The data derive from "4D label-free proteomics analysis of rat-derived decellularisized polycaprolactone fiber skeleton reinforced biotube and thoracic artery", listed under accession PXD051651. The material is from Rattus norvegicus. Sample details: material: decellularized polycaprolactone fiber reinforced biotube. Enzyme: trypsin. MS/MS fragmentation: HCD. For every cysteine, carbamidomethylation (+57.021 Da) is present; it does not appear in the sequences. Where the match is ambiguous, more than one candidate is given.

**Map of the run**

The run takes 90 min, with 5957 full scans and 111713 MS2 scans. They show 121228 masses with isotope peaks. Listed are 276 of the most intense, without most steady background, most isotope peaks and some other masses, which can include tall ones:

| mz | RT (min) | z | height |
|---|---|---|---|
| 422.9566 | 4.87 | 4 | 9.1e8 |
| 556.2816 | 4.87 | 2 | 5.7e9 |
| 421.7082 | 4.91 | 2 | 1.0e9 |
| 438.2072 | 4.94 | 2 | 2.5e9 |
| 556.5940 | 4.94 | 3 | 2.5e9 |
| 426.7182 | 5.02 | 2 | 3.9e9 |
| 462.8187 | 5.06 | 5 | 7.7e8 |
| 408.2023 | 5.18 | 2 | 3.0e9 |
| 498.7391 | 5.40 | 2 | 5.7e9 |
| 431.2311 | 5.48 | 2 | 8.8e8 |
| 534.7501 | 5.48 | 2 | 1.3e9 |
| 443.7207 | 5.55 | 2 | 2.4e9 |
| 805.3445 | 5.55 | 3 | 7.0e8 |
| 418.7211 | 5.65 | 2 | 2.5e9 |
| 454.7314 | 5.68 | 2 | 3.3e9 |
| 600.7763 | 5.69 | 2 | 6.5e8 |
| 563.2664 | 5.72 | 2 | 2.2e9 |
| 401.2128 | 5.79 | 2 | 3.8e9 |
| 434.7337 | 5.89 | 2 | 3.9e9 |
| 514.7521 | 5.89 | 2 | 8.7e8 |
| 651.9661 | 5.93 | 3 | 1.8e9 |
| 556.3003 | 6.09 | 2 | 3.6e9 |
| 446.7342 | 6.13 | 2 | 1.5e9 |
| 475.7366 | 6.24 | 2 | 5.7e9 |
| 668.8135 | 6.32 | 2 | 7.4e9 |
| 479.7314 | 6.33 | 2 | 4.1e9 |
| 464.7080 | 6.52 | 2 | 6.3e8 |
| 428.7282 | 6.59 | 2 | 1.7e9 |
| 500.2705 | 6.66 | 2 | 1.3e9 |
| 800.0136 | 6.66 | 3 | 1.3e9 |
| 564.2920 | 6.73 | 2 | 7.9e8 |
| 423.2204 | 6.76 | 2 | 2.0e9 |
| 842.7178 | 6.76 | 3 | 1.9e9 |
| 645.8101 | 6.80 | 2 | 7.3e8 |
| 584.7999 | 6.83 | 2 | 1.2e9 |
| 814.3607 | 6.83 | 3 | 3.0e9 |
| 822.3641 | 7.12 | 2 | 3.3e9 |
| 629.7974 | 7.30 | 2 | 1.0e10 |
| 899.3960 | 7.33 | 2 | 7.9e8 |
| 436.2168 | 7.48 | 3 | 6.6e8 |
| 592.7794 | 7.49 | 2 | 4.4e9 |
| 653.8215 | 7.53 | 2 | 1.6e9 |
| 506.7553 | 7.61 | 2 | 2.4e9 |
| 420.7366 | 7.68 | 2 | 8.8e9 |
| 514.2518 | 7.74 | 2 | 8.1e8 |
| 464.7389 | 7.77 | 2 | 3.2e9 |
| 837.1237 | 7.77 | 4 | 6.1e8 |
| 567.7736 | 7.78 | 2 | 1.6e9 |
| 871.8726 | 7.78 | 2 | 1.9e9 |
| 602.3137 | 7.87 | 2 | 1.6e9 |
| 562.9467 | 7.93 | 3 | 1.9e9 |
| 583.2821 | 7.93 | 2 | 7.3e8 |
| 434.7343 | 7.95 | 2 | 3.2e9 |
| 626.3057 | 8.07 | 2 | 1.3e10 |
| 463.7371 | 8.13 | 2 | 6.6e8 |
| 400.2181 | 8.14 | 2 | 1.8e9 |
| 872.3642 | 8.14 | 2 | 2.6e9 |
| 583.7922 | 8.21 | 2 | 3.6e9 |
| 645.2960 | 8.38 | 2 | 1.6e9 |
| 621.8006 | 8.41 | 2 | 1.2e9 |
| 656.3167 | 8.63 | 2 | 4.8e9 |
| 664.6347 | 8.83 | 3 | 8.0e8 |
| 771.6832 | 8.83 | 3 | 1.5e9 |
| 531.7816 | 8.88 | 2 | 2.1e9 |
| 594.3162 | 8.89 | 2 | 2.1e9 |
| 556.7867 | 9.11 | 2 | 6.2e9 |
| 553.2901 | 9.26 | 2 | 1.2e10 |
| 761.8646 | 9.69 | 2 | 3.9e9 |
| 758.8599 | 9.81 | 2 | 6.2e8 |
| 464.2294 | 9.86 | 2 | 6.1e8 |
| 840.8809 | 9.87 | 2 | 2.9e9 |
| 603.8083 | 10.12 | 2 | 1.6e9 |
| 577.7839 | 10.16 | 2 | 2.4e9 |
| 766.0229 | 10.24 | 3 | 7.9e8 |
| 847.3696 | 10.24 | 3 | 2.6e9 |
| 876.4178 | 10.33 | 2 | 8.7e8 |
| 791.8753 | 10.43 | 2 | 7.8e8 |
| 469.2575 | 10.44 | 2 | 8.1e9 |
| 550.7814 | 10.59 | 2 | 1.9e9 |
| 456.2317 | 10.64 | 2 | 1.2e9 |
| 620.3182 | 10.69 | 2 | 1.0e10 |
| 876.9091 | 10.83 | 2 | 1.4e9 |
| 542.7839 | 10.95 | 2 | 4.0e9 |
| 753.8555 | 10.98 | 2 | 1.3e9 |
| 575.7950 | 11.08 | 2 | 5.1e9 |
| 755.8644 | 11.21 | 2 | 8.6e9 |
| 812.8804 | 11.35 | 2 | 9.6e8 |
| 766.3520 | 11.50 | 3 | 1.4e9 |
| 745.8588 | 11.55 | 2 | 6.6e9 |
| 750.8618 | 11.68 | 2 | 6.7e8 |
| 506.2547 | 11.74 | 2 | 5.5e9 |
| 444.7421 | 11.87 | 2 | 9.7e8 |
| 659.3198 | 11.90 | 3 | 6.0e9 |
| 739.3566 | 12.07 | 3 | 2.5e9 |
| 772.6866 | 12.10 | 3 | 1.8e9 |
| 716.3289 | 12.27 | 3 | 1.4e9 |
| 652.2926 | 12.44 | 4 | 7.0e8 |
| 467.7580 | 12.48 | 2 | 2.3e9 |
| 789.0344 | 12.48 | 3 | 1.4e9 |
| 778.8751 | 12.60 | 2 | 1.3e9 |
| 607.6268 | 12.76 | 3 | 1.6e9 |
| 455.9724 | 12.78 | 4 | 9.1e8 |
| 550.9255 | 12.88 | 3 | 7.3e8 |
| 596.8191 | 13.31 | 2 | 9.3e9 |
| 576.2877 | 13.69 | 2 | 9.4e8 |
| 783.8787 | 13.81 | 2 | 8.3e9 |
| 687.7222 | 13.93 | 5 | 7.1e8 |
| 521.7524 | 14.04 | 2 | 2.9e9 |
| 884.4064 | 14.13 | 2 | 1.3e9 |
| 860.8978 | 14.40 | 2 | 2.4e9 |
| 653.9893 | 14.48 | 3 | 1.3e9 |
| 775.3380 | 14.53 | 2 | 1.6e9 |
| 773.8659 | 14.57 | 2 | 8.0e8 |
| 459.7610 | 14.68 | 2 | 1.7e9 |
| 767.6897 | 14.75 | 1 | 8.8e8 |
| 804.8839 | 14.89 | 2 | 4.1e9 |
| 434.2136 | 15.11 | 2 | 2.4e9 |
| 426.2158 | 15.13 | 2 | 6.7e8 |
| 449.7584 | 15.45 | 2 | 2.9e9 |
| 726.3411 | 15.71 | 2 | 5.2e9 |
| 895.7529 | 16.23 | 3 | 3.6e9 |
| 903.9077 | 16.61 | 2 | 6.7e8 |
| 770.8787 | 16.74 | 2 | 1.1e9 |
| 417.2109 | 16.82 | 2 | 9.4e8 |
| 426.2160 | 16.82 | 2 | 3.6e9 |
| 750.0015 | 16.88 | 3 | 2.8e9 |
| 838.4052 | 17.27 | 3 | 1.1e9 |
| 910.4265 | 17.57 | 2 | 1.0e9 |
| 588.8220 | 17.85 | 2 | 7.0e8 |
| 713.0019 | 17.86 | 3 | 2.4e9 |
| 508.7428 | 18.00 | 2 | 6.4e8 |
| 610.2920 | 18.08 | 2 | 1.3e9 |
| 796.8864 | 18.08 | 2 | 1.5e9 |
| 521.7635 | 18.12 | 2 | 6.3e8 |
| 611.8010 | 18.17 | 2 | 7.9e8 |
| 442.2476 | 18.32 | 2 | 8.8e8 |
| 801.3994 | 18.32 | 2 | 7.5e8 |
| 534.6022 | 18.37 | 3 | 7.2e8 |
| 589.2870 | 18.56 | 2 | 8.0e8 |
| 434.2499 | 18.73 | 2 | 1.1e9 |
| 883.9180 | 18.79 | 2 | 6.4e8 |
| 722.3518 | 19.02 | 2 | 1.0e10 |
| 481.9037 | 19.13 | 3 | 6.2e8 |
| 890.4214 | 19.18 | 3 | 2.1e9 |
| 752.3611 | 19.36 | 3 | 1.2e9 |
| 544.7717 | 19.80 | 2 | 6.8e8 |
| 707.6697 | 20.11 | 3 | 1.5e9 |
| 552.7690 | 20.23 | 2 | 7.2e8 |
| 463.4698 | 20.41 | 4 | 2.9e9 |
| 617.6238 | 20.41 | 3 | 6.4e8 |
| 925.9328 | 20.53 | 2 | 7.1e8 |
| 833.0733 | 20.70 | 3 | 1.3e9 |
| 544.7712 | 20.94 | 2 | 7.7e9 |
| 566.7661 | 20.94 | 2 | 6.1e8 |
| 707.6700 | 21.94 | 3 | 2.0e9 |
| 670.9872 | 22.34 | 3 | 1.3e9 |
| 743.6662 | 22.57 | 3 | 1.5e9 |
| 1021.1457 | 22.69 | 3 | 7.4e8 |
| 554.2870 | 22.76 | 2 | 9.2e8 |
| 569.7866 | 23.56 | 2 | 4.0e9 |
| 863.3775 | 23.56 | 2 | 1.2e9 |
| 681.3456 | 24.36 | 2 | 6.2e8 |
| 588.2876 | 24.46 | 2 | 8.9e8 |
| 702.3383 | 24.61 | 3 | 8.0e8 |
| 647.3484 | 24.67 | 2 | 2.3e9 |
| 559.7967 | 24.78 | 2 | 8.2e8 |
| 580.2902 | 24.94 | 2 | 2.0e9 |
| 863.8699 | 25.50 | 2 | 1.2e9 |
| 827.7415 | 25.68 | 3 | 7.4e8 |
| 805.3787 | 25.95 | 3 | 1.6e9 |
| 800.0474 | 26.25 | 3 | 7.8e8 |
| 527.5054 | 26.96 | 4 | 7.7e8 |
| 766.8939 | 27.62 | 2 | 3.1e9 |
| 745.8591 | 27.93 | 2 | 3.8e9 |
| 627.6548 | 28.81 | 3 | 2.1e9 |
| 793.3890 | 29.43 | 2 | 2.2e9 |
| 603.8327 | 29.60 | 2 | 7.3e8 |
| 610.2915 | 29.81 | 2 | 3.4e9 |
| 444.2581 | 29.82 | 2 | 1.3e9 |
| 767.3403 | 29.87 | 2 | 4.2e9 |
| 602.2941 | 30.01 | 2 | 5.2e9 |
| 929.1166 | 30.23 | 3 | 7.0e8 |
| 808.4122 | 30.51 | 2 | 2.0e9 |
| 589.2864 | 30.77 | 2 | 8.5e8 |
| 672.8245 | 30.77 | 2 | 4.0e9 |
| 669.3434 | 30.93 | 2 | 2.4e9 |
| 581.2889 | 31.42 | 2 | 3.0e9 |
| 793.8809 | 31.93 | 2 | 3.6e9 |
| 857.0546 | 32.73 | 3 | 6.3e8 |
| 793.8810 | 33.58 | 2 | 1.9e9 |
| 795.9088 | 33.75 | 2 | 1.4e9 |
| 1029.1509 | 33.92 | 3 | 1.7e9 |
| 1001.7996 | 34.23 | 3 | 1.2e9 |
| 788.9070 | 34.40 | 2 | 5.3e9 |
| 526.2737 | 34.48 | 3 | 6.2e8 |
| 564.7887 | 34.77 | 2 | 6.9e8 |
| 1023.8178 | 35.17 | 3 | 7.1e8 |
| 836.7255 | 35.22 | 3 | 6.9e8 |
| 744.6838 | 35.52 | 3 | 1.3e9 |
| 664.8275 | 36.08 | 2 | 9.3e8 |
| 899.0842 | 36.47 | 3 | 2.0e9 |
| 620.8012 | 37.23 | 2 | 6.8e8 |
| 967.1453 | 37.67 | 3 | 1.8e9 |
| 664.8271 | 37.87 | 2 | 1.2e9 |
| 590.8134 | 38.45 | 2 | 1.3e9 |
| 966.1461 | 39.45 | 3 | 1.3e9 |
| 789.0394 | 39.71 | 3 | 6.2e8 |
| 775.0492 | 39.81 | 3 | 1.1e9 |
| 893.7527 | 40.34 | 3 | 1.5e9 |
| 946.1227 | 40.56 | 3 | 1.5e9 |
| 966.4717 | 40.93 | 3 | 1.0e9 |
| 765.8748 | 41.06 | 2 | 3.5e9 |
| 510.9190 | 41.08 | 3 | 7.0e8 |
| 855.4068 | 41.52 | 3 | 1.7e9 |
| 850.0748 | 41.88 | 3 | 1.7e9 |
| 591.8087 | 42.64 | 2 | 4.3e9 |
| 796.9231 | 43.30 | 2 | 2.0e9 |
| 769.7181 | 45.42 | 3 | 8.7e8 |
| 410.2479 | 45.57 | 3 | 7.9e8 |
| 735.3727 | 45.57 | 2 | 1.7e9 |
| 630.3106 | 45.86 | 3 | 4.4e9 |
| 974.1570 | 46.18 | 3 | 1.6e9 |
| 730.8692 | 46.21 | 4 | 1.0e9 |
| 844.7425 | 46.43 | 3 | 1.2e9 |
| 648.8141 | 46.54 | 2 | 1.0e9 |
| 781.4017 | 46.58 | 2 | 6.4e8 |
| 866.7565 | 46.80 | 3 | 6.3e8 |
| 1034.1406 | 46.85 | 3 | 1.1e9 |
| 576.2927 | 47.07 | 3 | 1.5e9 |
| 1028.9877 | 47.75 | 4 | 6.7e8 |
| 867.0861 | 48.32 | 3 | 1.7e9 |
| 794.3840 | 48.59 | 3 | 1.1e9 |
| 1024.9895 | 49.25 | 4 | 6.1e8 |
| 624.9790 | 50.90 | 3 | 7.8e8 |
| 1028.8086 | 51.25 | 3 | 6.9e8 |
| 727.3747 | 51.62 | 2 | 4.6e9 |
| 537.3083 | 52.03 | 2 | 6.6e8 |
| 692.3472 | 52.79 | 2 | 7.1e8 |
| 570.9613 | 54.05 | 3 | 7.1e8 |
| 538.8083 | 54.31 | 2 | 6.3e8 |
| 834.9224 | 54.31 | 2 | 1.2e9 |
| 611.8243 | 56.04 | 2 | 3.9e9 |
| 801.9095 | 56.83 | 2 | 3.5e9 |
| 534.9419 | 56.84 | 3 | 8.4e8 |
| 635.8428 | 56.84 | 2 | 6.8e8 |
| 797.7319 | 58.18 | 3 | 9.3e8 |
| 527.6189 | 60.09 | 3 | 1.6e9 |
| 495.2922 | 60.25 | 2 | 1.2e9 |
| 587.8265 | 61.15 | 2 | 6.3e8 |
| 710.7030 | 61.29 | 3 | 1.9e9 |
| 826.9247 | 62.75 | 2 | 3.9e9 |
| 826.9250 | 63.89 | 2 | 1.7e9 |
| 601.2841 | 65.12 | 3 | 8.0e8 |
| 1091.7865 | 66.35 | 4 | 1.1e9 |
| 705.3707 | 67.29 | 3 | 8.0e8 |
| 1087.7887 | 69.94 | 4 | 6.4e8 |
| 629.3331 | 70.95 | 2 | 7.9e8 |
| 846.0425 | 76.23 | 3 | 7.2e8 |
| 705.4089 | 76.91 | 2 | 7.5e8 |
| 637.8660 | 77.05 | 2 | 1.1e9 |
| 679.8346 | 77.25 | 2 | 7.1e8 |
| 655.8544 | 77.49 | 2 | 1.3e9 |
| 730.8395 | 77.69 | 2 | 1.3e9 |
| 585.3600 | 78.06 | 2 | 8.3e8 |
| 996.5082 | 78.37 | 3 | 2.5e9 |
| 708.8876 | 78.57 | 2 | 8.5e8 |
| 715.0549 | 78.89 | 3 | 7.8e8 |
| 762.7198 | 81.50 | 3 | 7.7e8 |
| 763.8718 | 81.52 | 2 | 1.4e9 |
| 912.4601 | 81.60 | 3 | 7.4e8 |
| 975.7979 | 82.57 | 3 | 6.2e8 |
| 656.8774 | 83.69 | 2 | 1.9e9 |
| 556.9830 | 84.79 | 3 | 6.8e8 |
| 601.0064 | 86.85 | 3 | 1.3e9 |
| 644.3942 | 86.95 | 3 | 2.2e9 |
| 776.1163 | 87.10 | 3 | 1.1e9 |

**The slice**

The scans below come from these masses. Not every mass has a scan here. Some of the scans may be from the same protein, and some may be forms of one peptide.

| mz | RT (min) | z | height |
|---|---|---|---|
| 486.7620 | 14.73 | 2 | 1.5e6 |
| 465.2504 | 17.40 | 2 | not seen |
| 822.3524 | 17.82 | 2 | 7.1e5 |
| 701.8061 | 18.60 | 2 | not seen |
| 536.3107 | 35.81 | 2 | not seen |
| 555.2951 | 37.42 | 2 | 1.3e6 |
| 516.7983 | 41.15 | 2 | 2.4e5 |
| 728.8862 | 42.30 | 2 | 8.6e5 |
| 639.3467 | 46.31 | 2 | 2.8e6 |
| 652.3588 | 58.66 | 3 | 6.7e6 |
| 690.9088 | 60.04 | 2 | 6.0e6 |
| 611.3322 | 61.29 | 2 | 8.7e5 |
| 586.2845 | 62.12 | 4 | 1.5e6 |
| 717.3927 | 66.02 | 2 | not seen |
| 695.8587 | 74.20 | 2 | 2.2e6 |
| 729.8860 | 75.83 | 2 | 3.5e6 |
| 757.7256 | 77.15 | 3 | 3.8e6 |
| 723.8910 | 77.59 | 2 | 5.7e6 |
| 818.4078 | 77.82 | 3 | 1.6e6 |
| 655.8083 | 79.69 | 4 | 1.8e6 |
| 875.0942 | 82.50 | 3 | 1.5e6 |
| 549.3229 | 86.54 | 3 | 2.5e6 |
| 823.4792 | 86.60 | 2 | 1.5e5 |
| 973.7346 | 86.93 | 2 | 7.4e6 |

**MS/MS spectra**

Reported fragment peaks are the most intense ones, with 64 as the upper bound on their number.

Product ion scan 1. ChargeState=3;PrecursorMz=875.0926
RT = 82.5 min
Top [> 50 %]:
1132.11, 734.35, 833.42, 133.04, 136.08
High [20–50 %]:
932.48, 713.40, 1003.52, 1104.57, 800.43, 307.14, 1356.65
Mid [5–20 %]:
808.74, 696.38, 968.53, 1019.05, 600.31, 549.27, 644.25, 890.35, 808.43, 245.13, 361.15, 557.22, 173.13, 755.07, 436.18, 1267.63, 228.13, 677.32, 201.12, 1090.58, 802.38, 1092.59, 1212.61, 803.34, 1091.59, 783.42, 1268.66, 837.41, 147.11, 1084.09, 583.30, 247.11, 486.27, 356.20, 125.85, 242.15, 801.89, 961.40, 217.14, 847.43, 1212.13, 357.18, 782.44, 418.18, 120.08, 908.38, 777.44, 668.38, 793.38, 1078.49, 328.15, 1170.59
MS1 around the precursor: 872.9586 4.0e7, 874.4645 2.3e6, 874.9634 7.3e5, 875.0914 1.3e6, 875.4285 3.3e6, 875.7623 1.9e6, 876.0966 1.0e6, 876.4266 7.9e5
Ions assigned: 147.11 [y1+ +K]; 307.14 [y2+ +C]; 436.18 [y3+ +E]; 549.27 [y4+ +L]; 677.32 [y5+ +Q]; 734.35 [y6+ +G]; 833.42 [y7+ +V]; 932.48 [y8+ +V]; 1003.52 [y9+ +A]; 1104.57 [y10+ +T]; 1267.63 [y11+ +Y]; 245.13 [b2+ +LM]; 486.27 [b4+ +LQ]; 600.31 [b5+ +N]; 713.40 [b6+ +I]; 800.43 [b7+ +S]; 1170.59 [b11+]; 1356.65 [b13+ +GE]; 583.30 [b5-NH3+]; 696.38 [b6-NH3+]; 217.14 [a2+]; 173.13 [int(IS-CO)]; 201.12 [int(IS)]; 228.13 [int(NI)]; 242.15 [int(LQ)]; 356.20 [int(LQN)]; 557.22 [int(PSDAGE)]; 133.04 [imm C(cam)]; 136.08 [imm Y]
Putative peptide: LMLQNISPSDAGEYTAVVGQLECK (prob. 0.99)

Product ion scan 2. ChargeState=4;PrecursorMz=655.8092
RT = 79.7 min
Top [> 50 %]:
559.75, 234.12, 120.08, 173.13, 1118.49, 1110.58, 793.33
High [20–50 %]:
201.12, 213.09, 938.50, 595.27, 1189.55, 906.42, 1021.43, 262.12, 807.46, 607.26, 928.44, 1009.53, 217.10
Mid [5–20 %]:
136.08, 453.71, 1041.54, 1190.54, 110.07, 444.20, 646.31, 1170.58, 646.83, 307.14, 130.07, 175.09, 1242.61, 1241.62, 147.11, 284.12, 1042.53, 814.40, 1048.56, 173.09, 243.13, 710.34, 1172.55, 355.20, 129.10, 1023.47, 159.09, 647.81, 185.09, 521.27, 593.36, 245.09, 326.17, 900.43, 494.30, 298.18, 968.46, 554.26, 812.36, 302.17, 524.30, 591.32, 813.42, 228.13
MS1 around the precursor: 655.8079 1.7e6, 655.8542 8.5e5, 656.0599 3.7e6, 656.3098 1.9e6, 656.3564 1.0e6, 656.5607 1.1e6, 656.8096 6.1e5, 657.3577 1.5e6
Ions assigned: 147.11 [y1+ +K]; 307.14 [y2+ +C]; 444.20 [y3+ +H]; 607.26 [y4+ +Y]; 793.33 [y6+ +GE]; 906.42 [y7+ +I]; 453.71 [y7++]; 1021.43 [y8+ +D]; 1118.49 [y9+ +P]; 559.75 [y9++]; 595.27 [y10++ +A]; 262.12 [b2+ +NF]; 928.44 [b8+]; 1189.55 [b10+ +FN]; 129.10 [y1-H2O+]; 245.09 [b2-NH3+]; 1172.55 [b10-NH3+]; 234.12 [a2+]; 185.09 [int(PD-CO)]; 213.09 [int(PD)]; 228.13 [int(NL)]; 243.13 [int(LE)]; 284.12 [int(APD)]; 326.17 [int(PDI)]; 110.07 [imm H]; 120.08 [imm F]; 136.08 [imm Y]
Putative peptide: NFDTSLHIFNLEAPDIGEYHCK (prob. 0.99)
Another precursor seems to contribute: TVTAMDVVYALK/2 at m/z 655.86, with 201.12 [b2+]; 302.17 [b3+]; 494.30 [y4+]; 593.36 [y5+]; 807.46 [y7+]; 938.50 [y8+]; 1009.53 [y9+]; 1110.58 [y10+]

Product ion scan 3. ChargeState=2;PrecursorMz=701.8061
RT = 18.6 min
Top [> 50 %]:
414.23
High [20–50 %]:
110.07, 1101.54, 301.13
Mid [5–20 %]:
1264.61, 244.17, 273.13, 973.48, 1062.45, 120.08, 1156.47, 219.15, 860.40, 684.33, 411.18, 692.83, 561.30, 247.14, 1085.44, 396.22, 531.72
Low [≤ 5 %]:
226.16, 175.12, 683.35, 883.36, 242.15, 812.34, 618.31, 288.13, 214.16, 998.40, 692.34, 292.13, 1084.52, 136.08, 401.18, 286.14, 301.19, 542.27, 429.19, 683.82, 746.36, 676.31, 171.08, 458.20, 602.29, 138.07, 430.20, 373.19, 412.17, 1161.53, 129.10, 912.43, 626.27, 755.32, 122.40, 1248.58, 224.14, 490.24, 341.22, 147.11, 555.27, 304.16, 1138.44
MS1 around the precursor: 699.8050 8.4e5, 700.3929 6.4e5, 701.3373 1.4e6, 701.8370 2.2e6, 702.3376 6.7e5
Ions assigned: 175.12 [y1+ +R]; 626.27 [y4+ +YQC]; 755.32 [y5+ +E]; 812.34 [y6+ +G]; 883.36 [y7+ +A]; 998.40 [y8+ +D]; 1085.44 [y9+ +S]; 1156.47 [y10+ +A]; 247.14 [b2+ +FV]; 219.15 [a2+]; 120.08 [imm F]; 136.08 [imm Y]
Putative peptide: FVASDAGEYQCR (prob. 0.90)
Another precursor seems to contribute: HYQINQQWER/2 at m/z 701.34, with 301.13 [b2+]; 304.16 [y2+]; 429.19 [b3+]; 490.24 [y3+]; 542.27 [b4+]; 746.36 [y5+]; 860.40 [y6+]; 912.43 [b7+]; 973.48 [y7+]; 1101.54 [y8+]; 1264.61 [y9+]

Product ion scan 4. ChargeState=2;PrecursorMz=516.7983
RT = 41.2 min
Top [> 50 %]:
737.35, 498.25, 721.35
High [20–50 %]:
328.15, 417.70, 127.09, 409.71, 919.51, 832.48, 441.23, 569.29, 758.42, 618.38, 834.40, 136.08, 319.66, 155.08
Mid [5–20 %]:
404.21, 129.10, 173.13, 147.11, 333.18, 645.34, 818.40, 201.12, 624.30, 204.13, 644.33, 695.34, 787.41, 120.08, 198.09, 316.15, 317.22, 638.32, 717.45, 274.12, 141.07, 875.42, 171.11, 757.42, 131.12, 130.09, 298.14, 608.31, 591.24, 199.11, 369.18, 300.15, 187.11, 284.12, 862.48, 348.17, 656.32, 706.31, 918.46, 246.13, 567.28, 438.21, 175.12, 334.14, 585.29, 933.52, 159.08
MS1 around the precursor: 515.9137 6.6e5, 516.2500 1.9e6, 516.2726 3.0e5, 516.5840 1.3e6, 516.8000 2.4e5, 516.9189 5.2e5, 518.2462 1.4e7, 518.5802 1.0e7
Ions assigned: 147.11 [y1+ +K]; 204.13 [y2+ +G]; 317.22 [y3+ +I]; 618.38 [y6+ +STI]; 717.45 [y7+ +V]; 832.48 [y8+ +D]; 919.51 [y9+ +S]; 201.12 [b2+ +LS]; 316.15 [b3+ +D]; 129.10 [y1-H2O+]; 130.09 [y1-NH3+]; 187.11 [y2-NH3+]; 298.14 [b3-H2O+]; 585.29 [b6-H2O+]; 173.13 [a2+]
Putative peptide: LSDVSTIIGK (prob. 0.99)

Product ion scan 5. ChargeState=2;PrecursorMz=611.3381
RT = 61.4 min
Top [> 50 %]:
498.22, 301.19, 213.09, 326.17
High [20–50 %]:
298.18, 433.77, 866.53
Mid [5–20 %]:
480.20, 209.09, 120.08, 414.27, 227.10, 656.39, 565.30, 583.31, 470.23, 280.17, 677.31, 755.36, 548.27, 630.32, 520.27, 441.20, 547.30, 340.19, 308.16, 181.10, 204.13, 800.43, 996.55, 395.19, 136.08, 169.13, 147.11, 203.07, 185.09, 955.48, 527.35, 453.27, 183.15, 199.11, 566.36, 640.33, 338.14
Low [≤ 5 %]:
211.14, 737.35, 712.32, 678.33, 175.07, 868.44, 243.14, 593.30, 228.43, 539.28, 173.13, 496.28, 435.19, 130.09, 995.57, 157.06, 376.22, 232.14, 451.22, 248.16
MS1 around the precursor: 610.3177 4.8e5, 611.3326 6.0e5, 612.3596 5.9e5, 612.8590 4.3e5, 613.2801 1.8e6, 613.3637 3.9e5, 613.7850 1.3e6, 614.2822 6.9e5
Ions assigned: 147.11 [y1+ +K]; 204.13 [y2+ +G]; 301.19 [y3+ +P]; 414.27 [y4+ +L]; 527.35 [y5+ +I]; 656.39 [y6+ +E]; 866.53 [y8+ +PL]; 433.77 [y8++]; 995.57 [y9+ +E]; 227.10 [b2+ +EP]; 130.09 [y1-NH3+]; 209.09 [b2-H2O+]; 338.14 [b3-H2O+]; 435.19 [b4-H2O+]; 548.27 [b5-H2O+]; 677.31 [b6-H2O+]; 199.11 [a2+]; 453.27 [int(PLEI)]; 566.36 [int(PLEIL)]
Putative peptide: EPEPLEILPGK (prob. 0.99)

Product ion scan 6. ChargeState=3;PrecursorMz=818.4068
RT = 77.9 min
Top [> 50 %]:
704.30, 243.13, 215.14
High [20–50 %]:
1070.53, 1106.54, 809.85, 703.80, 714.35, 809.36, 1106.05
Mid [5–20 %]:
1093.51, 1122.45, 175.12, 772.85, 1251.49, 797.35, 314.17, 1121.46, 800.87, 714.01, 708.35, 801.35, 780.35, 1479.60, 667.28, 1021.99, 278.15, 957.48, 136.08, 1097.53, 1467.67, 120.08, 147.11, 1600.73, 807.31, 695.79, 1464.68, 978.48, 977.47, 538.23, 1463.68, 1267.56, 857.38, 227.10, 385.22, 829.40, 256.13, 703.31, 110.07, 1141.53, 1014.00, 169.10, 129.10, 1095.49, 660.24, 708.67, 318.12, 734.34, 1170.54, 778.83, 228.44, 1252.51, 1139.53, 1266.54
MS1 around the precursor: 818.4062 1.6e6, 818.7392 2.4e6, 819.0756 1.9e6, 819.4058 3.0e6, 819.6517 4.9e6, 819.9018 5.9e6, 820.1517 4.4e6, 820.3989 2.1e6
Ions assigned: 147.11 [y1+ +K]; 278.15 [y2+ +M]; 538.23 [y4+ +ME]; 667.28 [y5+ +E]; 780.35 [y6+ +I]; 1093.51 [y9+ +GQQ]; 1463.68 [y12+ +EQI]; 1600.73 [y13+ +H]; 800.87 [y13++]; 957.48 [y16++ +SIL]; 1021.99 [y17++ +E]; 1070.53 [y18++ +P]; 714.01 [y18+++]; 1106.05 [y19++ +A]; 1170.54 [y20++ +E]; 243.13 [b2+ +LE]; 314.17 [b3+ +A]; 129.10 [y1-H2O+]; 1097.53 [y19-NH3++]; 215.14 [a2+]; 110.07 [imm H]; 714.35 [y18+++ 13C]; 1106.54 [y19++ 13C]; 1464.68 [y12+ 13C]
Putative peptide: LEAPESILHEQIGQQIEMEMK (prob. 0.99)

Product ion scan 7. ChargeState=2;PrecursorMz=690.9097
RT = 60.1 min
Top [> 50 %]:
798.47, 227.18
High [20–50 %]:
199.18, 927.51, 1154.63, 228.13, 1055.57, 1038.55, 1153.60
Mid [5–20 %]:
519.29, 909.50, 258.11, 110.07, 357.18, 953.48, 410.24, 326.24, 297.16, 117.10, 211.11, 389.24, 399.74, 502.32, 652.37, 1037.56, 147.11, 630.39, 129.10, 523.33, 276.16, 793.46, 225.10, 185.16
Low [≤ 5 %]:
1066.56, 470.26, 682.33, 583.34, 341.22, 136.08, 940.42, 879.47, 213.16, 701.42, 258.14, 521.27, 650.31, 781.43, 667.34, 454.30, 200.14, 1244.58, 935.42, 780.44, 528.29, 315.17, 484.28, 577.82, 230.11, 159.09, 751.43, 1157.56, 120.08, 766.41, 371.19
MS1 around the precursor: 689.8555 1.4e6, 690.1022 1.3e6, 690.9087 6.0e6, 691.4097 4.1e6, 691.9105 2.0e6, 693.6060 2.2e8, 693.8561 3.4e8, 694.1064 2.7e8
Ions assigned: 147.11 [y1+ +K]; 276.16 [y2+ +E]; 389.24 [y3+ +I]; 502.32 [y4+ +I]; 630.39 [y5+ +Q]; 701.42 [y6+ +A]; 798.47 [y7+ +P]; 399.74 [y7++]; 927.51 [y8+ +E]; 1055.57 [y9+ +Q]; 528.29 [y9++]; 1154.63 [y10+ +V]; 577.82 [y10++]; 227.18 [b2+ +LL]; 326.24 [b3+ +V]; 454.30 [b4+ +Q]; 583.34 [b5+ +E]; 751.43 [b7+ +PA]; 129.10 [y1-H2O+]; 258.14 [y2-H2O+]; 909.50 [y8-H2O+]; 1037.56 [y9-H2O+]; 1038.55 [y9-NH3+]; 519.29 [y9-H2O++]; 199.18 [a2+]; 185.16 [int(LV-CO)]; 200.14 [int(VQ-CO)]; 213.16 [int(LV)]; 228.13 [int(VQ)]; 230.11 [int(QE-CO)]; 258.11 [int(QE)]; 297.16 [int(PAQ)]; 341.22 [int(LVQ)]; 357.18 [int(VQE)]; 410.24 [int(PAQI)]; 470.26 [int(LVQE)]; 484.28 [int(QIIE)]; 523.33 [int(PAQII)]; 652.37 [int(PAQIIE)]
Putative peptide: LLVQEPAQIIEK (prob. 0.99)

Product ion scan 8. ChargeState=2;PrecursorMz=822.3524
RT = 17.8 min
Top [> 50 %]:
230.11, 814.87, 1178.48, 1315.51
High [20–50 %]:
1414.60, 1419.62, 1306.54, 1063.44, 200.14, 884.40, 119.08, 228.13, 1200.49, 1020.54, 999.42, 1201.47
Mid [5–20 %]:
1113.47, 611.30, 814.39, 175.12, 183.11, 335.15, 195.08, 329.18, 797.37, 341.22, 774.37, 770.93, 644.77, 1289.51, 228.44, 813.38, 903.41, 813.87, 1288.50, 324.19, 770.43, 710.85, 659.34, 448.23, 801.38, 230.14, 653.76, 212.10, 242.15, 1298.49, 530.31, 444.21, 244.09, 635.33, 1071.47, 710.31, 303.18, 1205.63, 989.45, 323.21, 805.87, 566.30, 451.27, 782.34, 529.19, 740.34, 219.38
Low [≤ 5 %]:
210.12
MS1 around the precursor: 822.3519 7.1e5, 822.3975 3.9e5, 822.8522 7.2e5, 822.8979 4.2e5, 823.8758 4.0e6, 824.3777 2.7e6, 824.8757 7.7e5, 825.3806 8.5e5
Ions assigned: 175.12 [y1+ +R]; 335.15 [y2+ +C]; 448.23 [y3+ +I]; 611.30 [y4+ +Y]; 740.34 [y5+ +E]; 797.37 [y6+ +G]; 884.40 [y7+ +S]; 999.42 [y8+ +D]; 1113.47 [y9+ +N]; 1200.49 [y10+ +S]; 1315.51 [y11+ +D]; 1414.60 [y12+ +V]; 230.11 [b2+ +TQ]; 329.18 [b3+ +V]; 444.21 [b4+ +D]; 1298.49 [y11-NH3+]; 212.10 [b2-H2O+]; 1178.48 [b11-H2O+]; 200.14 [int(QV-CO)]; 228.13 [int(QV)]
Putative peptide: TQVDSNDSGEYICR (prob. 0.99)

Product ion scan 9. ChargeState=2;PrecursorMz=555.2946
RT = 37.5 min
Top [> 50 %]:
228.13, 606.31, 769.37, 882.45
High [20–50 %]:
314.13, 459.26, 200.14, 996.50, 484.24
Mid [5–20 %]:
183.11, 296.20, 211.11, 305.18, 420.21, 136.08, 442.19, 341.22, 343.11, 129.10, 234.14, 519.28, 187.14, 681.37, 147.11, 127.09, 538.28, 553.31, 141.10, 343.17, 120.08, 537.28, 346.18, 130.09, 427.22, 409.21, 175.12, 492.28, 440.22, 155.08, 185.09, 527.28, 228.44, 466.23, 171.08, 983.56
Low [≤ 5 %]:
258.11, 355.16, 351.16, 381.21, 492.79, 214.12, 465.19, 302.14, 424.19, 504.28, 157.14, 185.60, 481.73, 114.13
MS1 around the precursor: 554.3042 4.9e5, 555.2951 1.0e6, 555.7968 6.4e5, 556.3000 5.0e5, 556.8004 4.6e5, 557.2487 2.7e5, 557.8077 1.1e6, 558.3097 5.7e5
Ions assigned: 147.11 [y1+ +K]; 234.14 [y2+ +S]; 305.18 [y3+ +A]; 420.21 [y4+ +D]; 519.28 [y5+ +V]; 606.31 [y6+ +S]; 769.37 [y7+ +Y]; 882.45 [y8+ +L]; 996.50 [y9+ +N]; 228.13 [b2+ +LN]; 341.22 [b3+ +L]; 504.28 [b4+ +Y]; 129.10 [y1-H2O+]; 130.09 [y1-NH3+]; 211.11 [b2-NH3+]; 200.14 [a2+]; 302.14 [int(SVD)]; 465.19 [int(YSVD)]; 136.08 [imm Y]
Putative peptide: LNLYSVDASK (prob. 0.99)

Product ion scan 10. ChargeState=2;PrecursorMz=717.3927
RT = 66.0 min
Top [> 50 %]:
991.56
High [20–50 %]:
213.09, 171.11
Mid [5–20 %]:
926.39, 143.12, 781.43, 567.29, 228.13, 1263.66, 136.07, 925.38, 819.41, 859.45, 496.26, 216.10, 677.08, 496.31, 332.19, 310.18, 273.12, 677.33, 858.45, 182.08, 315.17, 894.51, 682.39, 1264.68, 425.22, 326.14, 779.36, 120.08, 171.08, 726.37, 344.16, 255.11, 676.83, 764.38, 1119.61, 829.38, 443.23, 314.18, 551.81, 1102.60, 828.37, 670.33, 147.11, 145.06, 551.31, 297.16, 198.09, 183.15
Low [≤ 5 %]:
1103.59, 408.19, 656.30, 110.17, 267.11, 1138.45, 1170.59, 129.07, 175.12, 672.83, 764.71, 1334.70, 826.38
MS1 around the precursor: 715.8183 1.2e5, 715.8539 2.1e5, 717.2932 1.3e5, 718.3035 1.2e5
Ions assigned: 147.11 [y1+ +K]; 310.18 [y2+ +Y]; 496.26 [y3+ +W]; 567.29 [y4+ +A]; 781.43 [y6+ +TI]; 894.51 [y7+ +I]; 991.56 [y8+ +P]; 1119.61 [y9+ +Q]; 1263.66 [y11+ +GS]; 1334.70 [y12+ +A]; 171.11 [b2+ +VA]; 228.13 [b3+ +G]; 315.17 [b4+ +S]; 443.23 [b5+ +Q]; 764.38 [y6-NH3+]; 1102.60 [y9-NH3+]; 551.31 [y9-H2O++]; 551.81 [y9-NH3++]; 297.16 [b4-H2O+]; 425.22 [b5-H2O+]; 143.12 [a2+]; 129.07 [int(AG)]; 145.06 [int(GS)]; 198.09 [int(SQ-H2O)]; 216.10 [int(SQ)]; 255.11 [int(GSQ-H2O)]; 273.12 [int(GSQ)]; 344.16 [int(AGSQ)]; 682.39 [int(PITIAW)]; 136.07 [imm Y]
Putative peptide: VAGSQPITIAWYK (prob. 0.99)

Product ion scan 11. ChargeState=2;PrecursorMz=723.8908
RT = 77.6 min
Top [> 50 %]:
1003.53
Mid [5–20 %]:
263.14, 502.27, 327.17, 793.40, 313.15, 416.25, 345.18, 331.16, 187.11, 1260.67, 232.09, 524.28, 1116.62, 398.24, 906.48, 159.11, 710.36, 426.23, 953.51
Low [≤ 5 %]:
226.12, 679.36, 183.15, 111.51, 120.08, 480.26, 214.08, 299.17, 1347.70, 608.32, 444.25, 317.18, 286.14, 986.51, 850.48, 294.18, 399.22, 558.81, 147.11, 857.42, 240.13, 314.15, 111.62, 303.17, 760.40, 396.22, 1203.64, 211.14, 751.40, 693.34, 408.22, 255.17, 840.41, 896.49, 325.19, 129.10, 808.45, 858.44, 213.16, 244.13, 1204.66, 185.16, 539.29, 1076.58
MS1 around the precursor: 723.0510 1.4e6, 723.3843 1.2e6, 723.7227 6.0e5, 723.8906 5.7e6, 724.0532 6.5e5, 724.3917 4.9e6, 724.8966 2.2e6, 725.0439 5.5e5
Ions assigned: 147.11 [y1+ +K]; 294.18 [y2+ +F]; 480.26 [y3+ +W]; 608.32 [y4+ +Q]; 679.36 [y5+ +A]; 793.40 [y6+ +N]; 906.48 [y7+ +I]; 1003.53 [y8+ +P]; 502.27 [y8++]; 1116.62 [y9+ +L]; 558.81 [y9++]; 1203.64 [y10+ +S]; 1260.67 [y11+ +G]; 1347.70 [y12+ +S]; 187.11 [b2+ +VS]; 244.13 [b3+ +G]; 331.16 [b4+ +S]; 444.25 [b5+ +L]; 129.10 [y1-H2O+]; 986.51 [y8-NH3+]; 226.12 [b3-H2O+]; 313.15 [b4-H2O+]; 426.23 [b5-H2O+]; 751.40 [b8-NH3+]; 159.11 [a2+]; 303.17 [a4+]; 416.25 [a5+]; 183.15 [int(LP-CO)]; 211.14 [int(LP)]; 214.08 [int(SGS-H2O)]; 232.09 [int(SGS)]; 299.17 [int(INA)]; 314.15 [int(NAQ)]; 325.19 [int(PIN)]; 345.18 [int(SGSL)]; 396.22 [int(PINA)]; 524.28 [int(PINAQ)]; 710.36 [int(PINAQW)]; 120.08 [imm F]
Putative peptide: VSGSLPINAQWFK (prob. 0.99)

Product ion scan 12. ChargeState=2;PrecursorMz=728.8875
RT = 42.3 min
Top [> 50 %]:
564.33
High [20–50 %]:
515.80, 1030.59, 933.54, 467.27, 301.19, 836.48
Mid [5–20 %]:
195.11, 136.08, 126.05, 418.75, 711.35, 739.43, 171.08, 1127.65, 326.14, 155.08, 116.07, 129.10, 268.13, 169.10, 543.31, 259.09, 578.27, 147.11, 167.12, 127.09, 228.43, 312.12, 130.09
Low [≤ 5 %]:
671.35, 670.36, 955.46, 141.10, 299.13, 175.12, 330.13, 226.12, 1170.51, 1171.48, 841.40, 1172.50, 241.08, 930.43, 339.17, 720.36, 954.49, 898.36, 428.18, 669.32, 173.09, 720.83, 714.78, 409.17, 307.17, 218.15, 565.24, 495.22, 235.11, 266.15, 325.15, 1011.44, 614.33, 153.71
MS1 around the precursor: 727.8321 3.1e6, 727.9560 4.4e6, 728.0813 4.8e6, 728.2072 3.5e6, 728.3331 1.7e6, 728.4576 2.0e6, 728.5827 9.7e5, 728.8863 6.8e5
Ions assigned: 147.11 [y1+ +K]; 218.15 [y2+ +A]; 543.31 [y5+ +PEV]; 739.43 [y7+ +PV]; 836.48 [y8+ +P]; 418.75 [y8++]; 933.54 [y9+ +P]; 467.27 [y9++]; 1030.59 [y10+ +P]; 515.80 [y10++]; 1127.65 [y11+ +P]; 564.33 [y11++]; 259.09 [b2+ +EE]; 330.13 [b3+ +A]; 129.10 [y1-H2O+]; 130.09 [y1-NH3+]; 241.08 [b2-H2O+]; 312.12 [b3-H2O+]; 409.17 [b4-H2O+]; 141.10 [int(AP-CO)]; 167.12 [int(PP-CO)]; 169.10 [int(AP)]; 195.11 [int(PP)]; 266.15 [int(APP)]
Putative peptide: EEAPPPPPVPEVAK (prob. 0.99)

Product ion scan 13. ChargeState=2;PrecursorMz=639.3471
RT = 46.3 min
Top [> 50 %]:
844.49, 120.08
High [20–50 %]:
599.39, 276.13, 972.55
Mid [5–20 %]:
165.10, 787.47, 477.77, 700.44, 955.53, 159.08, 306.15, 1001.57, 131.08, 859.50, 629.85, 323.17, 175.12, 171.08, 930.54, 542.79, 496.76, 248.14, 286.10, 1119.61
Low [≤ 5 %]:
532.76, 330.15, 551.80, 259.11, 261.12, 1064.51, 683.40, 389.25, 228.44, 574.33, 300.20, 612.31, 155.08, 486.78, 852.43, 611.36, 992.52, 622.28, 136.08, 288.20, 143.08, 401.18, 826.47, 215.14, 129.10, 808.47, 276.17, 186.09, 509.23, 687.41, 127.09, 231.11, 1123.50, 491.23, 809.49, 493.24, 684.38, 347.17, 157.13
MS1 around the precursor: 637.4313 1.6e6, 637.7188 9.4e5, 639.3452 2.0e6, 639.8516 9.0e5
Ions assigned: 175.12 [y1+ +R]; 288.20 [y2+ +I]; 389.25 [y3+ +T]; 599.39 [y5+ +PL]; 700.44 [y6+ +T]; 787.47 [y7+ +S]; 844.49 [y8+ +G]; 972.55 [y9+ +Q]; 486.78 [y9++]; 1119.61 [y10+ +F]; 159.08 [b2+ +SA]; 306.15 [b3+ +F]; 491.23 [b5+ +QG]; 826.47 [y8-H2O+]; 955.53 [y9-NH3+]; 477.77 [y9-H2O++]; 551.80 [y10-NH3++]; 131.08 [a2+]; 186.09 [int(QG)]; 215.14 [int(LT)]; 248.14 [int(FQ-CO)]; 276.13 [int(FQ)]; 347.17 [int(AFQ)]; 120.08 [imm F]
Putative peptide: SAFQGSTPLTIR (prob. 0.99)

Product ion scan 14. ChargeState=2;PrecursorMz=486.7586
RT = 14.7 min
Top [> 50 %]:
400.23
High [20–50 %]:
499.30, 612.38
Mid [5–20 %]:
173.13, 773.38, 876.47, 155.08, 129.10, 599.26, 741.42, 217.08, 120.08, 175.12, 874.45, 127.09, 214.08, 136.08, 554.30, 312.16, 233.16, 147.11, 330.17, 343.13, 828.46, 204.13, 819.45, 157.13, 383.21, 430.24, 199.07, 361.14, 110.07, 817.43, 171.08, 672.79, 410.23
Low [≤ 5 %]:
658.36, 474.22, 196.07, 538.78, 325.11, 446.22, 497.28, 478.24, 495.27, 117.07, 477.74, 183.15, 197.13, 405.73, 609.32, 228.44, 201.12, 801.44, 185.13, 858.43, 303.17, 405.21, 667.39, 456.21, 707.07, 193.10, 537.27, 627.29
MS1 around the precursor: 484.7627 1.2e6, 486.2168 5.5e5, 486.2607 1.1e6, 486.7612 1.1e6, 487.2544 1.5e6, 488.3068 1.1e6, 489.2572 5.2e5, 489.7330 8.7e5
Ions assigned: 175.12 [y1+ +R]; 303.17 [y3+ +GA]; 400.23 [y4+ +P]; 499.30 [y5+ +V]; 612.38 [y6+ +L]; 741.42 [y7+ +E]; 828.46 [y8+ +S]; 361.14 [b4+]; 474.22 [b5+ +L]; 383.21 [y4-NH3+]; 405.73 [y8-H2O++]; 214.08 [b3-H2O+]; 343.13 [b4-H2O+]; 456.21 [b5-H2O+]; 117.07 [a2+]; 446.22 [a5+]; 127.09 [int(PG-CO)]; 155.08 [int(PG)]; 197.13 [int(VP)]; 199.07 [int(SE-H2O)]; 217.08 [int(SE)]; 312.16 [int(SEL-H2O)]; 330.17 [int(SEL)]
Putative peptide: GSSELVPGAR (prob. 0.99)

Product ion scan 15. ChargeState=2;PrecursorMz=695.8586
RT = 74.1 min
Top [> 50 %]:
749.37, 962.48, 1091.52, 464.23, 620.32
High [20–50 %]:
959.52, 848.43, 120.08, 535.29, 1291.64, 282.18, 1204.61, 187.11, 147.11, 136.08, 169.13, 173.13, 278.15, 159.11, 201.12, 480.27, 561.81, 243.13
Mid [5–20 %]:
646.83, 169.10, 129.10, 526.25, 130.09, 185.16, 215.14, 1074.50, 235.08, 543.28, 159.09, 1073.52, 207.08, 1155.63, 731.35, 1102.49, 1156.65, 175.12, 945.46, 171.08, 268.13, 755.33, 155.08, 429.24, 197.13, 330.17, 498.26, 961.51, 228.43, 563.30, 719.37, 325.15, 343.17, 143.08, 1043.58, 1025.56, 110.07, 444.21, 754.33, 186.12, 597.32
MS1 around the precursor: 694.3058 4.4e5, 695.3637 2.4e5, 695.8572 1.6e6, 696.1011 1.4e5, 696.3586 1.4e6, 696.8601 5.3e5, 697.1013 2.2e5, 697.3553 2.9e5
Ions assigned: 147.11 [y1+ +K]; 278.15 [y2+ +M]; 464.23 [y3+ +W]; 563.30 [y4+ +V]; 620.32 [y5+ +G]; 749.37 [y6+ +E]; 848.43 [y7+ +V]; 962.48 [y8+ +N]; 1091.52 [y9+ +E]; 1204.61 [y10+ +L]; 1291.64 [y11+ +S]; 187.11 [b2+ +VS]; 429.24 [b4+ +LE]; 543.28 [b5+ +N]; 129.10 [y1-H2O+]; 130.09 [y1-NH3+]; 731.35 [y6-H2O+]; 945.46 [y8-NH3+]; 1073.52 [y9-H2O+]; 1074.50 [y9-NH3+]; 169.10 [b2-H2O+]; 282.18 [b3-H2O+]; 526.25 [b5-NH3+]; 159.11 [a2+]; 173.13 [int(SL-CO)]; 201.12 [int(SL)]; 215.14 [int(LE-CO)]; 243.13 [int(LE)]; 330.17 [int(SLE)]; 444.21 [int(SLEN)]; 159.09 [imm W]
Putative peptide: VSLENVEGVWMK (prob. 0.99)

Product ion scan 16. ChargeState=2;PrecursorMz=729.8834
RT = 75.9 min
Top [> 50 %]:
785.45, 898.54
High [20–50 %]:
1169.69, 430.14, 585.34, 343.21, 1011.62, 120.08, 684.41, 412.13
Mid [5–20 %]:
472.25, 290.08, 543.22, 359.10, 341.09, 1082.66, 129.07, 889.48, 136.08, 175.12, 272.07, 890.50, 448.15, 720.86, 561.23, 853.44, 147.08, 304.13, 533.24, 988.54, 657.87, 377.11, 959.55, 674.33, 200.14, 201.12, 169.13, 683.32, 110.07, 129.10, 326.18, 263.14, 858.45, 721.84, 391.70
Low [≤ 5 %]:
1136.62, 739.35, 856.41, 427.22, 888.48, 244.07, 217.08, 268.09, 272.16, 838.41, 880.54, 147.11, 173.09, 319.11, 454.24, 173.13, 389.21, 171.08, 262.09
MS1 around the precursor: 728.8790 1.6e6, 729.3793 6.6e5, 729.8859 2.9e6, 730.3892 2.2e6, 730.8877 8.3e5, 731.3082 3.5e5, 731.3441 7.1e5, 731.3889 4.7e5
Ions assigned: 175.12 [y1+ +R]; 343.21 [y3+ +PA]; 472.25 [y4+ +E]; 585.34 [y5+ +L]; 684.41 [y6+ +V]; 785.45 [y7+ +T]; 898.54 [y8+ +L]; 1011.62 [y9+ +L]; 1082.66 [y10+ +A]; 1169.69 [y11+ +S]; 290.08 [b2+ +EC]; 377.11 [b3+ +S]; 448.15 [b4+ +A]; 561.23 [b5+ +L]; 674.33 [b6+ +L]; 326.18 [y3-NH3+]; 454.24 [y4-H2O+]; 272.07 [b2-H2O+]; 359.10 [b3-H2O+]; 430.14 [b4-H2O+]; 543.22 [b5-H2O+]; 856.41 [b8-H2O+]; 262.09 [a2+]; 173.13 [int(TV-CO)]; 201.12 [int(TV)]; 272.16 [int(SAL)]; 319.11 [int(CSA)]
Putative peptide: ECSALLTVLEPAR (prob. 0.99)

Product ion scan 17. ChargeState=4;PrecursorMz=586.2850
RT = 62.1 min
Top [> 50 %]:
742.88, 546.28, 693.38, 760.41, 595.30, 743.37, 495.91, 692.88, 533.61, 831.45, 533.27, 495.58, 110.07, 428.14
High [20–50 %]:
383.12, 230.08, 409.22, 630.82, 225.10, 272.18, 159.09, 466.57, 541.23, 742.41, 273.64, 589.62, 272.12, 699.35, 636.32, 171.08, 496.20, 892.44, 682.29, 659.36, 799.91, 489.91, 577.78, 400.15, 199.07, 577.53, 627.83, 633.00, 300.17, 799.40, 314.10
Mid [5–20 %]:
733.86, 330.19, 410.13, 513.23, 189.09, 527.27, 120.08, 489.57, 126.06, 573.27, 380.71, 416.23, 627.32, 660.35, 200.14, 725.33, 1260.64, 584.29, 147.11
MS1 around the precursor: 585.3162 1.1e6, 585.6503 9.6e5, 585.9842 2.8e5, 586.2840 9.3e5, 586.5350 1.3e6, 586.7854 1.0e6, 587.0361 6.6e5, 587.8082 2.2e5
Ions assigned: 409.22 [y3+ +FSR]; 546.28 [y4+ +H]; 273.64 [y4++]; 659.36 [y5+ +L]; 330.19 [y5++]; 760.41 [y6+ +T]; 380.71 [y6++]; 831.45 [y7+ +A]; 416.23 [y7++]; 1260.64 [y11+]; 630.82 [y11++]; 699.35 [y12++ +H]; 466.57 [y12+++]; 495.58 [y13+++ +S]; 799.40 [y14++ +I]; 533.27 [y14+++]; 892.44 [y15++ +W]; 595.30 [y15+++]; 633.00 [y16+++ +I]; 733.86 [y13-H2O++]; 199.07 [b2-H2O+]; 314.10 [b3-H2O+]; 428.14 [b4-H2O+]; 541.23 [b5-H2O+]; 189.09 [a2+]; 225.10 [int(SH)]; 230.08 [int(DN)]; 272.18 [int(IW-CO)]; 300.17 [int(IW)]; 110.07 [imm H]; 120.08 [imm F]; 159.09 [imm W]; 495.91 [y13+++ 13C]; 533.61 [y14+++ 13C]; 799.91 [y14++ 13C]
Putative peptide: ESDNIWISHSENVATLHFSR (prob. 0.99)

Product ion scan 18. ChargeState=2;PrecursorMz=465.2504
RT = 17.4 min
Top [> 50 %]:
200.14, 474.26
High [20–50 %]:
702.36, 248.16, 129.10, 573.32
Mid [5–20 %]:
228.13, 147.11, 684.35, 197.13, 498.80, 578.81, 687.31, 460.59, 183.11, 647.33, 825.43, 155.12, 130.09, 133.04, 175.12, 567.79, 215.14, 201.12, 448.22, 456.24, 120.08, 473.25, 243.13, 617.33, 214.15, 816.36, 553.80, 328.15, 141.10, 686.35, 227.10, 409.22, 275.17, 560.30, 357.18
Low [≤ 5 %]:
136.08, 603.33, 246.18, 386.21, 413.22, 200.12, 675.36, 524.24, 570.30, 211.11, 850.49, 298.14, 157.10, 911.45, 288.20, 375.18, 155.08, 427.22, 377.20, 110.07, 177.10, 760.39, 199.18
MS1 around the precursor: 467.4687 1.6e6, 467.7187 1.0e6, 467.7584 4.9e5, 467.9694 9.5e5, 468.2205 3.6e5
Ions assigned: 147.11 [y1+ +K]; 248.16 [y2+ +T]; 377.20 [y3+ +E]; 474.26 [y4+ +P]; 573.32 [y5+ +V]; 702.36 [y6+ +E]; 228.13 [b2+ +NI]; 357.18 [b3+ +E]; 456.24 [b4+ +V]; 129.10 [y1-H2O+]; 130.09 [y1-NH3+]; 684.35 [y6-H2O+]; 211.11 [b2-NH3+]; 200.14 [a2+]; 197.13 [int(VP)]; 215.14 [int(IE-CO)]; 227.10 [int(PE)]; 243.13 [int(IE)]; 328.15 [int(PET)]; 427.22 [int(VPET)]
Putative peptide: NIEVPETK (prob. 0.99)

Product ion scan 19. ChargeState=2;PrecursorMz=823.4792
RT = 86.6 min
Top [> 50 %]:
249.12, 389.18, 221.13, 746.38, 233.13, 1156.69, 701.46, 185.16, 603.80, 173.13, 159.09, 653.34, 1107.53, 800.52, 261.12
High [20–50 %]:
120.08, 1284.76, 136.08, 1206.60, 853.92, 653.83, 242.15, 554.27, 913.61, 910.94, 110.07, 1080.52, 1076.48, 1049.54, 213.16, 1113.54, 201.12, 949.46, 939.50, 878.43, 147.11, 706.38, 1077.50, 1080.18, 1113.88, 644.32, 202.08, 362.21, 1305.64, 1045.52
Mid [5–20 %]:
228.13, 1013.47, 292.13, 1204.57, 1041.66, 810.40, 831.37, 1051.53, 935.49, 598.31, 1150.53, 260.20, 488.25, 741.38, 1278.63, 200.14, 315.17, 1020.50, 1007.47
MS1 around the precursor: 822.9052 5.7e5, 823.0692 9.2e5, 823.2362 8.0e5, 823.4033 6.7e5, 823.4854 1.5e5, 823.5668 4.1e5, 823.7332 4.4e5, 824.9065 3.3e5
Ions assigned: 147.11 [y1+ +K]; 260.20 [y2+ +L]; 701.46 [y6+]; 800.52 [y7+ +V]; 913.61 [y8+ +L]; 1041.66 [y9+ +Q]; 1156.69 [y10+ +D]; 1284.76 [y11+ +Q]; 249.12 [b2+ +TF]; 362.21 [b3+ +I]; 221.13 [a2+]; 120.08 [imm F]
Putative peptide: TFIQDQLVSLQILK (prob. 0.99)

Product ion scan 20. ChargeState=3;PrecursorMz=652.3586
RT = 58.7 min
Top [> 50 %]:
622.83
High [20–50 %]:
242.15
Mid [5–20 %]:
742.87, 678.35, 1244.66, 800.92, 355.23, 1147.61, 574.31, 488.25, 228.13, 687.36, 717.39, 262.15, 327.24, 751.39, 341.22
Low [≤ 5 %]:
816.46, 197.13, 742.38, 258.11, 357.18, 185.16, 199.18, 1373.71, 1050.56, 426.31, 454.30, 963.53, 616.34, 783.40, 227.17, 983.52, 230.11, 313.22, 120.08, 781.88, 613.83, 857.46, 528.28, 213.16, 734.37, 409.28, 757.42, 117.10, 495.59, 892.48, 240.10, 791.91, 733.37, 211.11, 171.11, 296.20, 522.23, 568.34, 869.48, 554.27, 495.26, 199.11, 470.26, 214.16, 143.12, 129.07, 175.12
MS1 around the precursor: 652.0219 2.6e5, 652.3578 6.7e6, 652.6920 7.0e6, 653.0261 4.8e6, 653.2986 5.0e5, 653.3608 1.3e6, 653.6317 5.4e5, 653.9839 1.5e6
Ions assigned: 175.12 [y1+ +R]; 262.15 [y2+ +S]; 488.25 [y4+ +PE]; 616.34 [y5+ +K]; 717.39 [y6+ +T]; 816.46 [y7+ +V]; 963.53 [y8+ +F]; 1050.56 [y9+ +S]; 1147.61 [y10+ +P]; 574.31 [y10++]; 1244.66 [y11+ +P]; 622.83 [y11++]; 1373.71 [y12+ +E]; 687.36 [y12++]; 751.39 [y13++ +Q]; 800.92 [y14++ +V]; 857.46 [y15++ +I]; 129.07 [b2+ +GA]; 242.15 [b3+ +L]; 355.23 [b4+ +I]; 454.30 [b5+ +V]; 613.83 [y11-H2O++]; 678.35 [y12-H2O++]; 742.38 [y13-H2O++]; 742.87 [y13-NH3++]; 791.91 [y14-H2O++]; 214.16 [a3+]; 327.24 [a4+]; 426.31 [a5+]; 185.16 [int(IV-CO)]; 199.18 [int(LI-CO)]; 213.16 [int(IV)]; 227.17 [int(LI)]; 228.13 [int(VQ)]; 230.11 [int(QE-CO)]; 240.10 [int(QE-H2O)]; 258.11 [int(QE)]; 341.22 [int(IVQ)]; 357.18 [int(VQE)]; 470.26 [int(IVQE)]; 528.28 [int(PPSFV)]; 120.08 [imm F]
Putative peptide: GALIVQEPPSFVTKPESR (prob. 0.99)

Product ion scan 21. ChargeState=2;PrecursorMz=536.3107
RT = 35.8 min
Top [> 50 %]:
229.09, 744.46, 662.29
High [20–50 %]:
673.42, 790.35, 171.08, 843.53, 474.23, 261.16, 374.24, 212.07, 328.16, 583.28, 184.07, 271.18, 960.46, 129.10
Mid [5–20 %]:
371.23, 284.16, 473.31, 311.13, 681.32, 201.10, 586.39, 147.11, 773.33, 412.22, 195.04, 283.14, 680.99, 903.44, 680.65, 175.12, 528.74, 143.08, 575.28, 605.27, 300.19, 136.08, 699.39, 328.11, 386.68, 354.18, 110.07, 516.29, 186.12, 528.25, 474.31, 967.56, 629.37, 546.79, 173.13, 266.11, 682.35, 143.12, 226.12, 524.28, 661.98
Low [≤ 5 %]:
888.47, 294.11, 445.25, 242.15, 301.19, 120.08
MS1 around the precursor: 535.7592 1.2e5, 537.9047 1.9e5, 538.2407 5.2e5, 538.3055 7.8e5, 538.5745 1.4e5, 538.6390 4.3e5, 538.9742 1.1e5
Ions assigned: 147.11 [y1+ +K]; 261.16 [y2+ +N]; 374.24 [y3+ +I]; 473.31 [y4+ +V]; 586.39 [y5+ +L]; 673.42 [y6+ +S]; 744.46 [y7+ +A]; 843.53 [y8+ +V]; 229.09 [b2+ +NN]; 328.16 [b3+ +V]; 129.10 [y1-H2O+]; 212.07 [b2-NH3+]; 311.13 [b3-NH3+]; 201.10 [a2+]; 300.19 [int(SLV)]; 371.23 [int(VASL)]
Putative peptide: NNVASLVINK (prob. 0.99)

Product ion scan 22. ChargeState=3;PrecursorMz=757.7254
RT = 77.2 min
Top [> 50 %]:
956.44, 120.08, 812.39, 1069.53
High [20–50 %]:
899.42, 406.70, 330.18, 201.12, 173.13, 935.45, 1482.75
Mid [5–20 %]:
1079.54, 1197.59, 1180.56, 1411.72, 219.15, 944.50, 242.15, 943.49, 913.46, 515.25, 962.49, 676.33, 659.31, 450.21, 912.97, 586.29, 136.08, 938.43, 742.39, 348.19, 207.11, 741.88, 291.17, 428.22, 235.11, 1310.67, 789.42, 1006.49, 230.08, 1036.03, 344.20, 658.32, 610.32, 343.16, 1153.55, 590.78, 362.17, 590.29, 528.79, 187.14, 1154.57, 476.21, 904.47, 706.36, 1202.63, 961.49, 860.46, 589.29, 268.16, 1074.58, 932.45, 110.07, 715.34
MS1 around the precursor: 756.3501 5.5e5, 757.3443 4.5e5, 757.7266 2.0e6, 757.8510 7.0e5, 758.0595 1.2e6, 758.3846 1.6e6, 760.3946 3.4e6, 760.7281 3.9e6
Ions assigned: 291.17 [y3+ +SGK]; 428.22 [y4+ +H]; 515.25 [y5+ +S]; 586.29 [y6+ +A]; 715.34 [y7+ +E]; 812.39 [y8+ +P]; 406.70 [y8++]; 899.42 [y9+ +S]; 450.21 [y9++]; 956.44 [y10+ +G]; 1069.53 [y11+ +L]; 1197.59 [y12+ +Q]; 1310.67 [y13+ +L]; 1411.72 [y14+ +T]; 706.36 [y14++]; 1482.75 [y15+ +A]; 741.88 [y15++]; 912.97 [y18++ +DNI]; 962.49 [y19++ +V]; 1036.03 [y20++ +F]; 1079.54 [y21++ +S]; 201.12 [b2+ +IS]; 348.19 [b3+ +F]; 676.33 [b6+ +VDN]; 789.42 [b7+ +I]; 860.46 [b8+ +A]; 961.49 [b9+ +T]; 1074.58 [b10+ +L]; 1202.63 [b11+ +Q]; 938.43 [y10-H2O+]; 1180.56 [y12-NH3+]; 590.29 [y12-H2O++]; 590.78 [y12-NH3++]; 330.18 [b3-H2O+]; 658.32 [b6-H2O+]; 659.31 [b6-NH3+]; 943.49 [b9-H2O+]; 173.13 [a2+]; 207.11 [int(SF-CO)]; 230.08 [int(DN)]; 235.11 [int(SF)]; 242.15 [int(LQ)]; 343.16 [int(DNI)]; 362.17 [int(FVD)]; 476.21 [int(FVDN)]; 110.07 [imm H]; 120.08 [imm F]
Putative peptide: ISFVDNIATLQLGSPEASHSGK (prob. 0.99)

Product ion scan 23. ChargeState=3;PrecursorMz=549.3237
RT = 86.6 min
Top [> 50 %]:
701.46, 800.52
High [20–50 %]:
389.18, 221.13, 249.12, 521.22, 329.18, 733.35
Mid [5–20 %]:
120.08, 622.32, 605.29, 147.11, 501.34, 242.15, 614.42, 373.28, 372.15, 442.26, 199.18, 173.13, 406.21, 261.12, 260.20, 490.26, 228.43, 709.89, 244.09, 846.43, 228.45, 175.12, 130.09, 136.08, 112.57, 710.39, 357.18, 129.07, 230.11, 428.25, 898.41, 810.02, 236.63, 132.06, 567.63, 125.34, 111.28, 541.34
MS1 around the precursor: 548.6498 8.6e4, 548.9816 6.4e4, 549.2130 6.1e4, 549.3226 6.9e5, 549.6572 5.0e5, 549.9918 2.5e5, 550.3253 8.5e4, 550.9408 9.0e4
Same neutral mass as scan 19, at another charge and at about the same time. Shared peaks include that scan's b2+, y1+, y2+, y6+ and y7+.
Ions assigned: 147.11 [y1+ +K]; 260.20 [y2+ +L]; 373.28 [y3+ +I]; 501.34 [y4+ +Q]; 614.42 [y5+ +L]; 701.46 [y6+ +S]; 800.52 [y7+ +V]; 249.12 [b2+ +TF]; 490.26 [b4+ +IQ]; 605.29 [b5+ +D]; 733.35 [b6+ +Q]; 846.43 [b7+ +L]; 130.09 [y1-NH3+]; 221.13 [a2+]; 242.15 [int(IQ)]; 244.09 [int(QD)]; 329.18 [int(SLQ)]; 357.18 [int(IQD)]; 372.15 [int(QDQ)]; 428.25 [int(QLVS)]; 442.26 [int(SLQI)]; 120.08 [imm F]
Putative peptide: TFIQDQLVSLQILK (prob. 0.99)

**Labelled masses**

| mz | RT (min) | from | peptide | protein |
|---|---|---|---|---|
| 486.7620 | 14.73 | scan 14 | GSSELVPGAR | Ttn |
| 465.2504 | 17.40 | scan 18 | NIEVPETK | Ttn |
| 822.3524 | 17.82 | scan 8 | TQVDSNDSGEYICR | Ttn |
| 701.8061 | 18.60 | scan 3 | FVASDAGEYQCR | Ttn |
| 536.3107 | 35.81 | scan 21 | NNVASLVINK | Ttn |
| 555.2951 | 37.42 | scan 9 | LNLYSVDASK | Ttn |
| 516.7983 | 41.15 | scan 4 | LSDVSTIIGK | Ttn |
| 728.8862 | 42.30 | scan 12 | EEAPPPPPVPEVAK | Ttn |
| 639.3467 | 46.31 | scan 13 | SAFQGSTPLTIR | Ttn |
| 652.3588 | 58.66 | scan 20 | GALIVQEPPSFVTKPESR | Ttn |
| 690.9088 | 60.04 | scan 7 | LLVQEPAQIIEK | Ttn |
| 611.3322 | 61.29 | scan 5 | EPEPLEILPGK | Ttn |
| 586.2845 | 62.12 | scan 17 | ESDNIWISHSENVATLHFSR | Ttn |
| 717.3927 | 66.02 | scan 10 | VAGSQPITIAWYK | Ttn |
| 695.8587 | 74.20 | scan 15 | VSLENVEGVWMK | Ttn |
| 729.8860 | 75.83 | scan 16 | ECSALLTVLEPAR | Ttn |
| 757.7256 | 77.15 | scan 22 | ISFVDNIATLQLGSPEASHSGK | Ttn |
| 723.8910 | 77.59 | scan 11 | VSGSLPINAQWFK | Ttn |
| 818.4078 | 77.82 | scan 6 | LEAPESILHEQIGQQIEMEMK | Ttn |
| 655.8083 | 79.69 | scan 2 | NFDTSLHIFNLEAPDIGEYHCK | Ttn |
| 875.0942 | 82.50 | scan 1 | LMLQNISPSDAGEYTAVVGQLECK | Ttn |
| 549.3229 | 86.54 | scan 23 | TFIQDQLVSLQILK | Ttn |
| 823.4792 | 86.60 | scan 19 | TFIQDQLVSLQILK | Ttn |
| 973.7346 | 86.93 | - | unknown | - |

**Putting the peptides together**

- Scans 1, 2, 3, 4, 5, 6, 7, 8, 9, 10, 11, 12, 13, 14, 15, 16, 17, 18, 19, 20, 21, 22 and 23: 22 peptides of Titin (Ttn, A0A8I5ZUN3). These scans cover residues 1890-1901, 2362-2385, 2401-2408, 2944-2964, 3709-3726, 3738-3749, 3952-3977, 4646-4657, 4771-4783, 4898-4907, 5409-5419, 6021-6042, 6111-6132, 6145-6157, 6583-6592, 7009-7018, 7046-7065, 7322-7331, 7532-7545, 7784-7796 and 8513-8526 of its 33800 residues.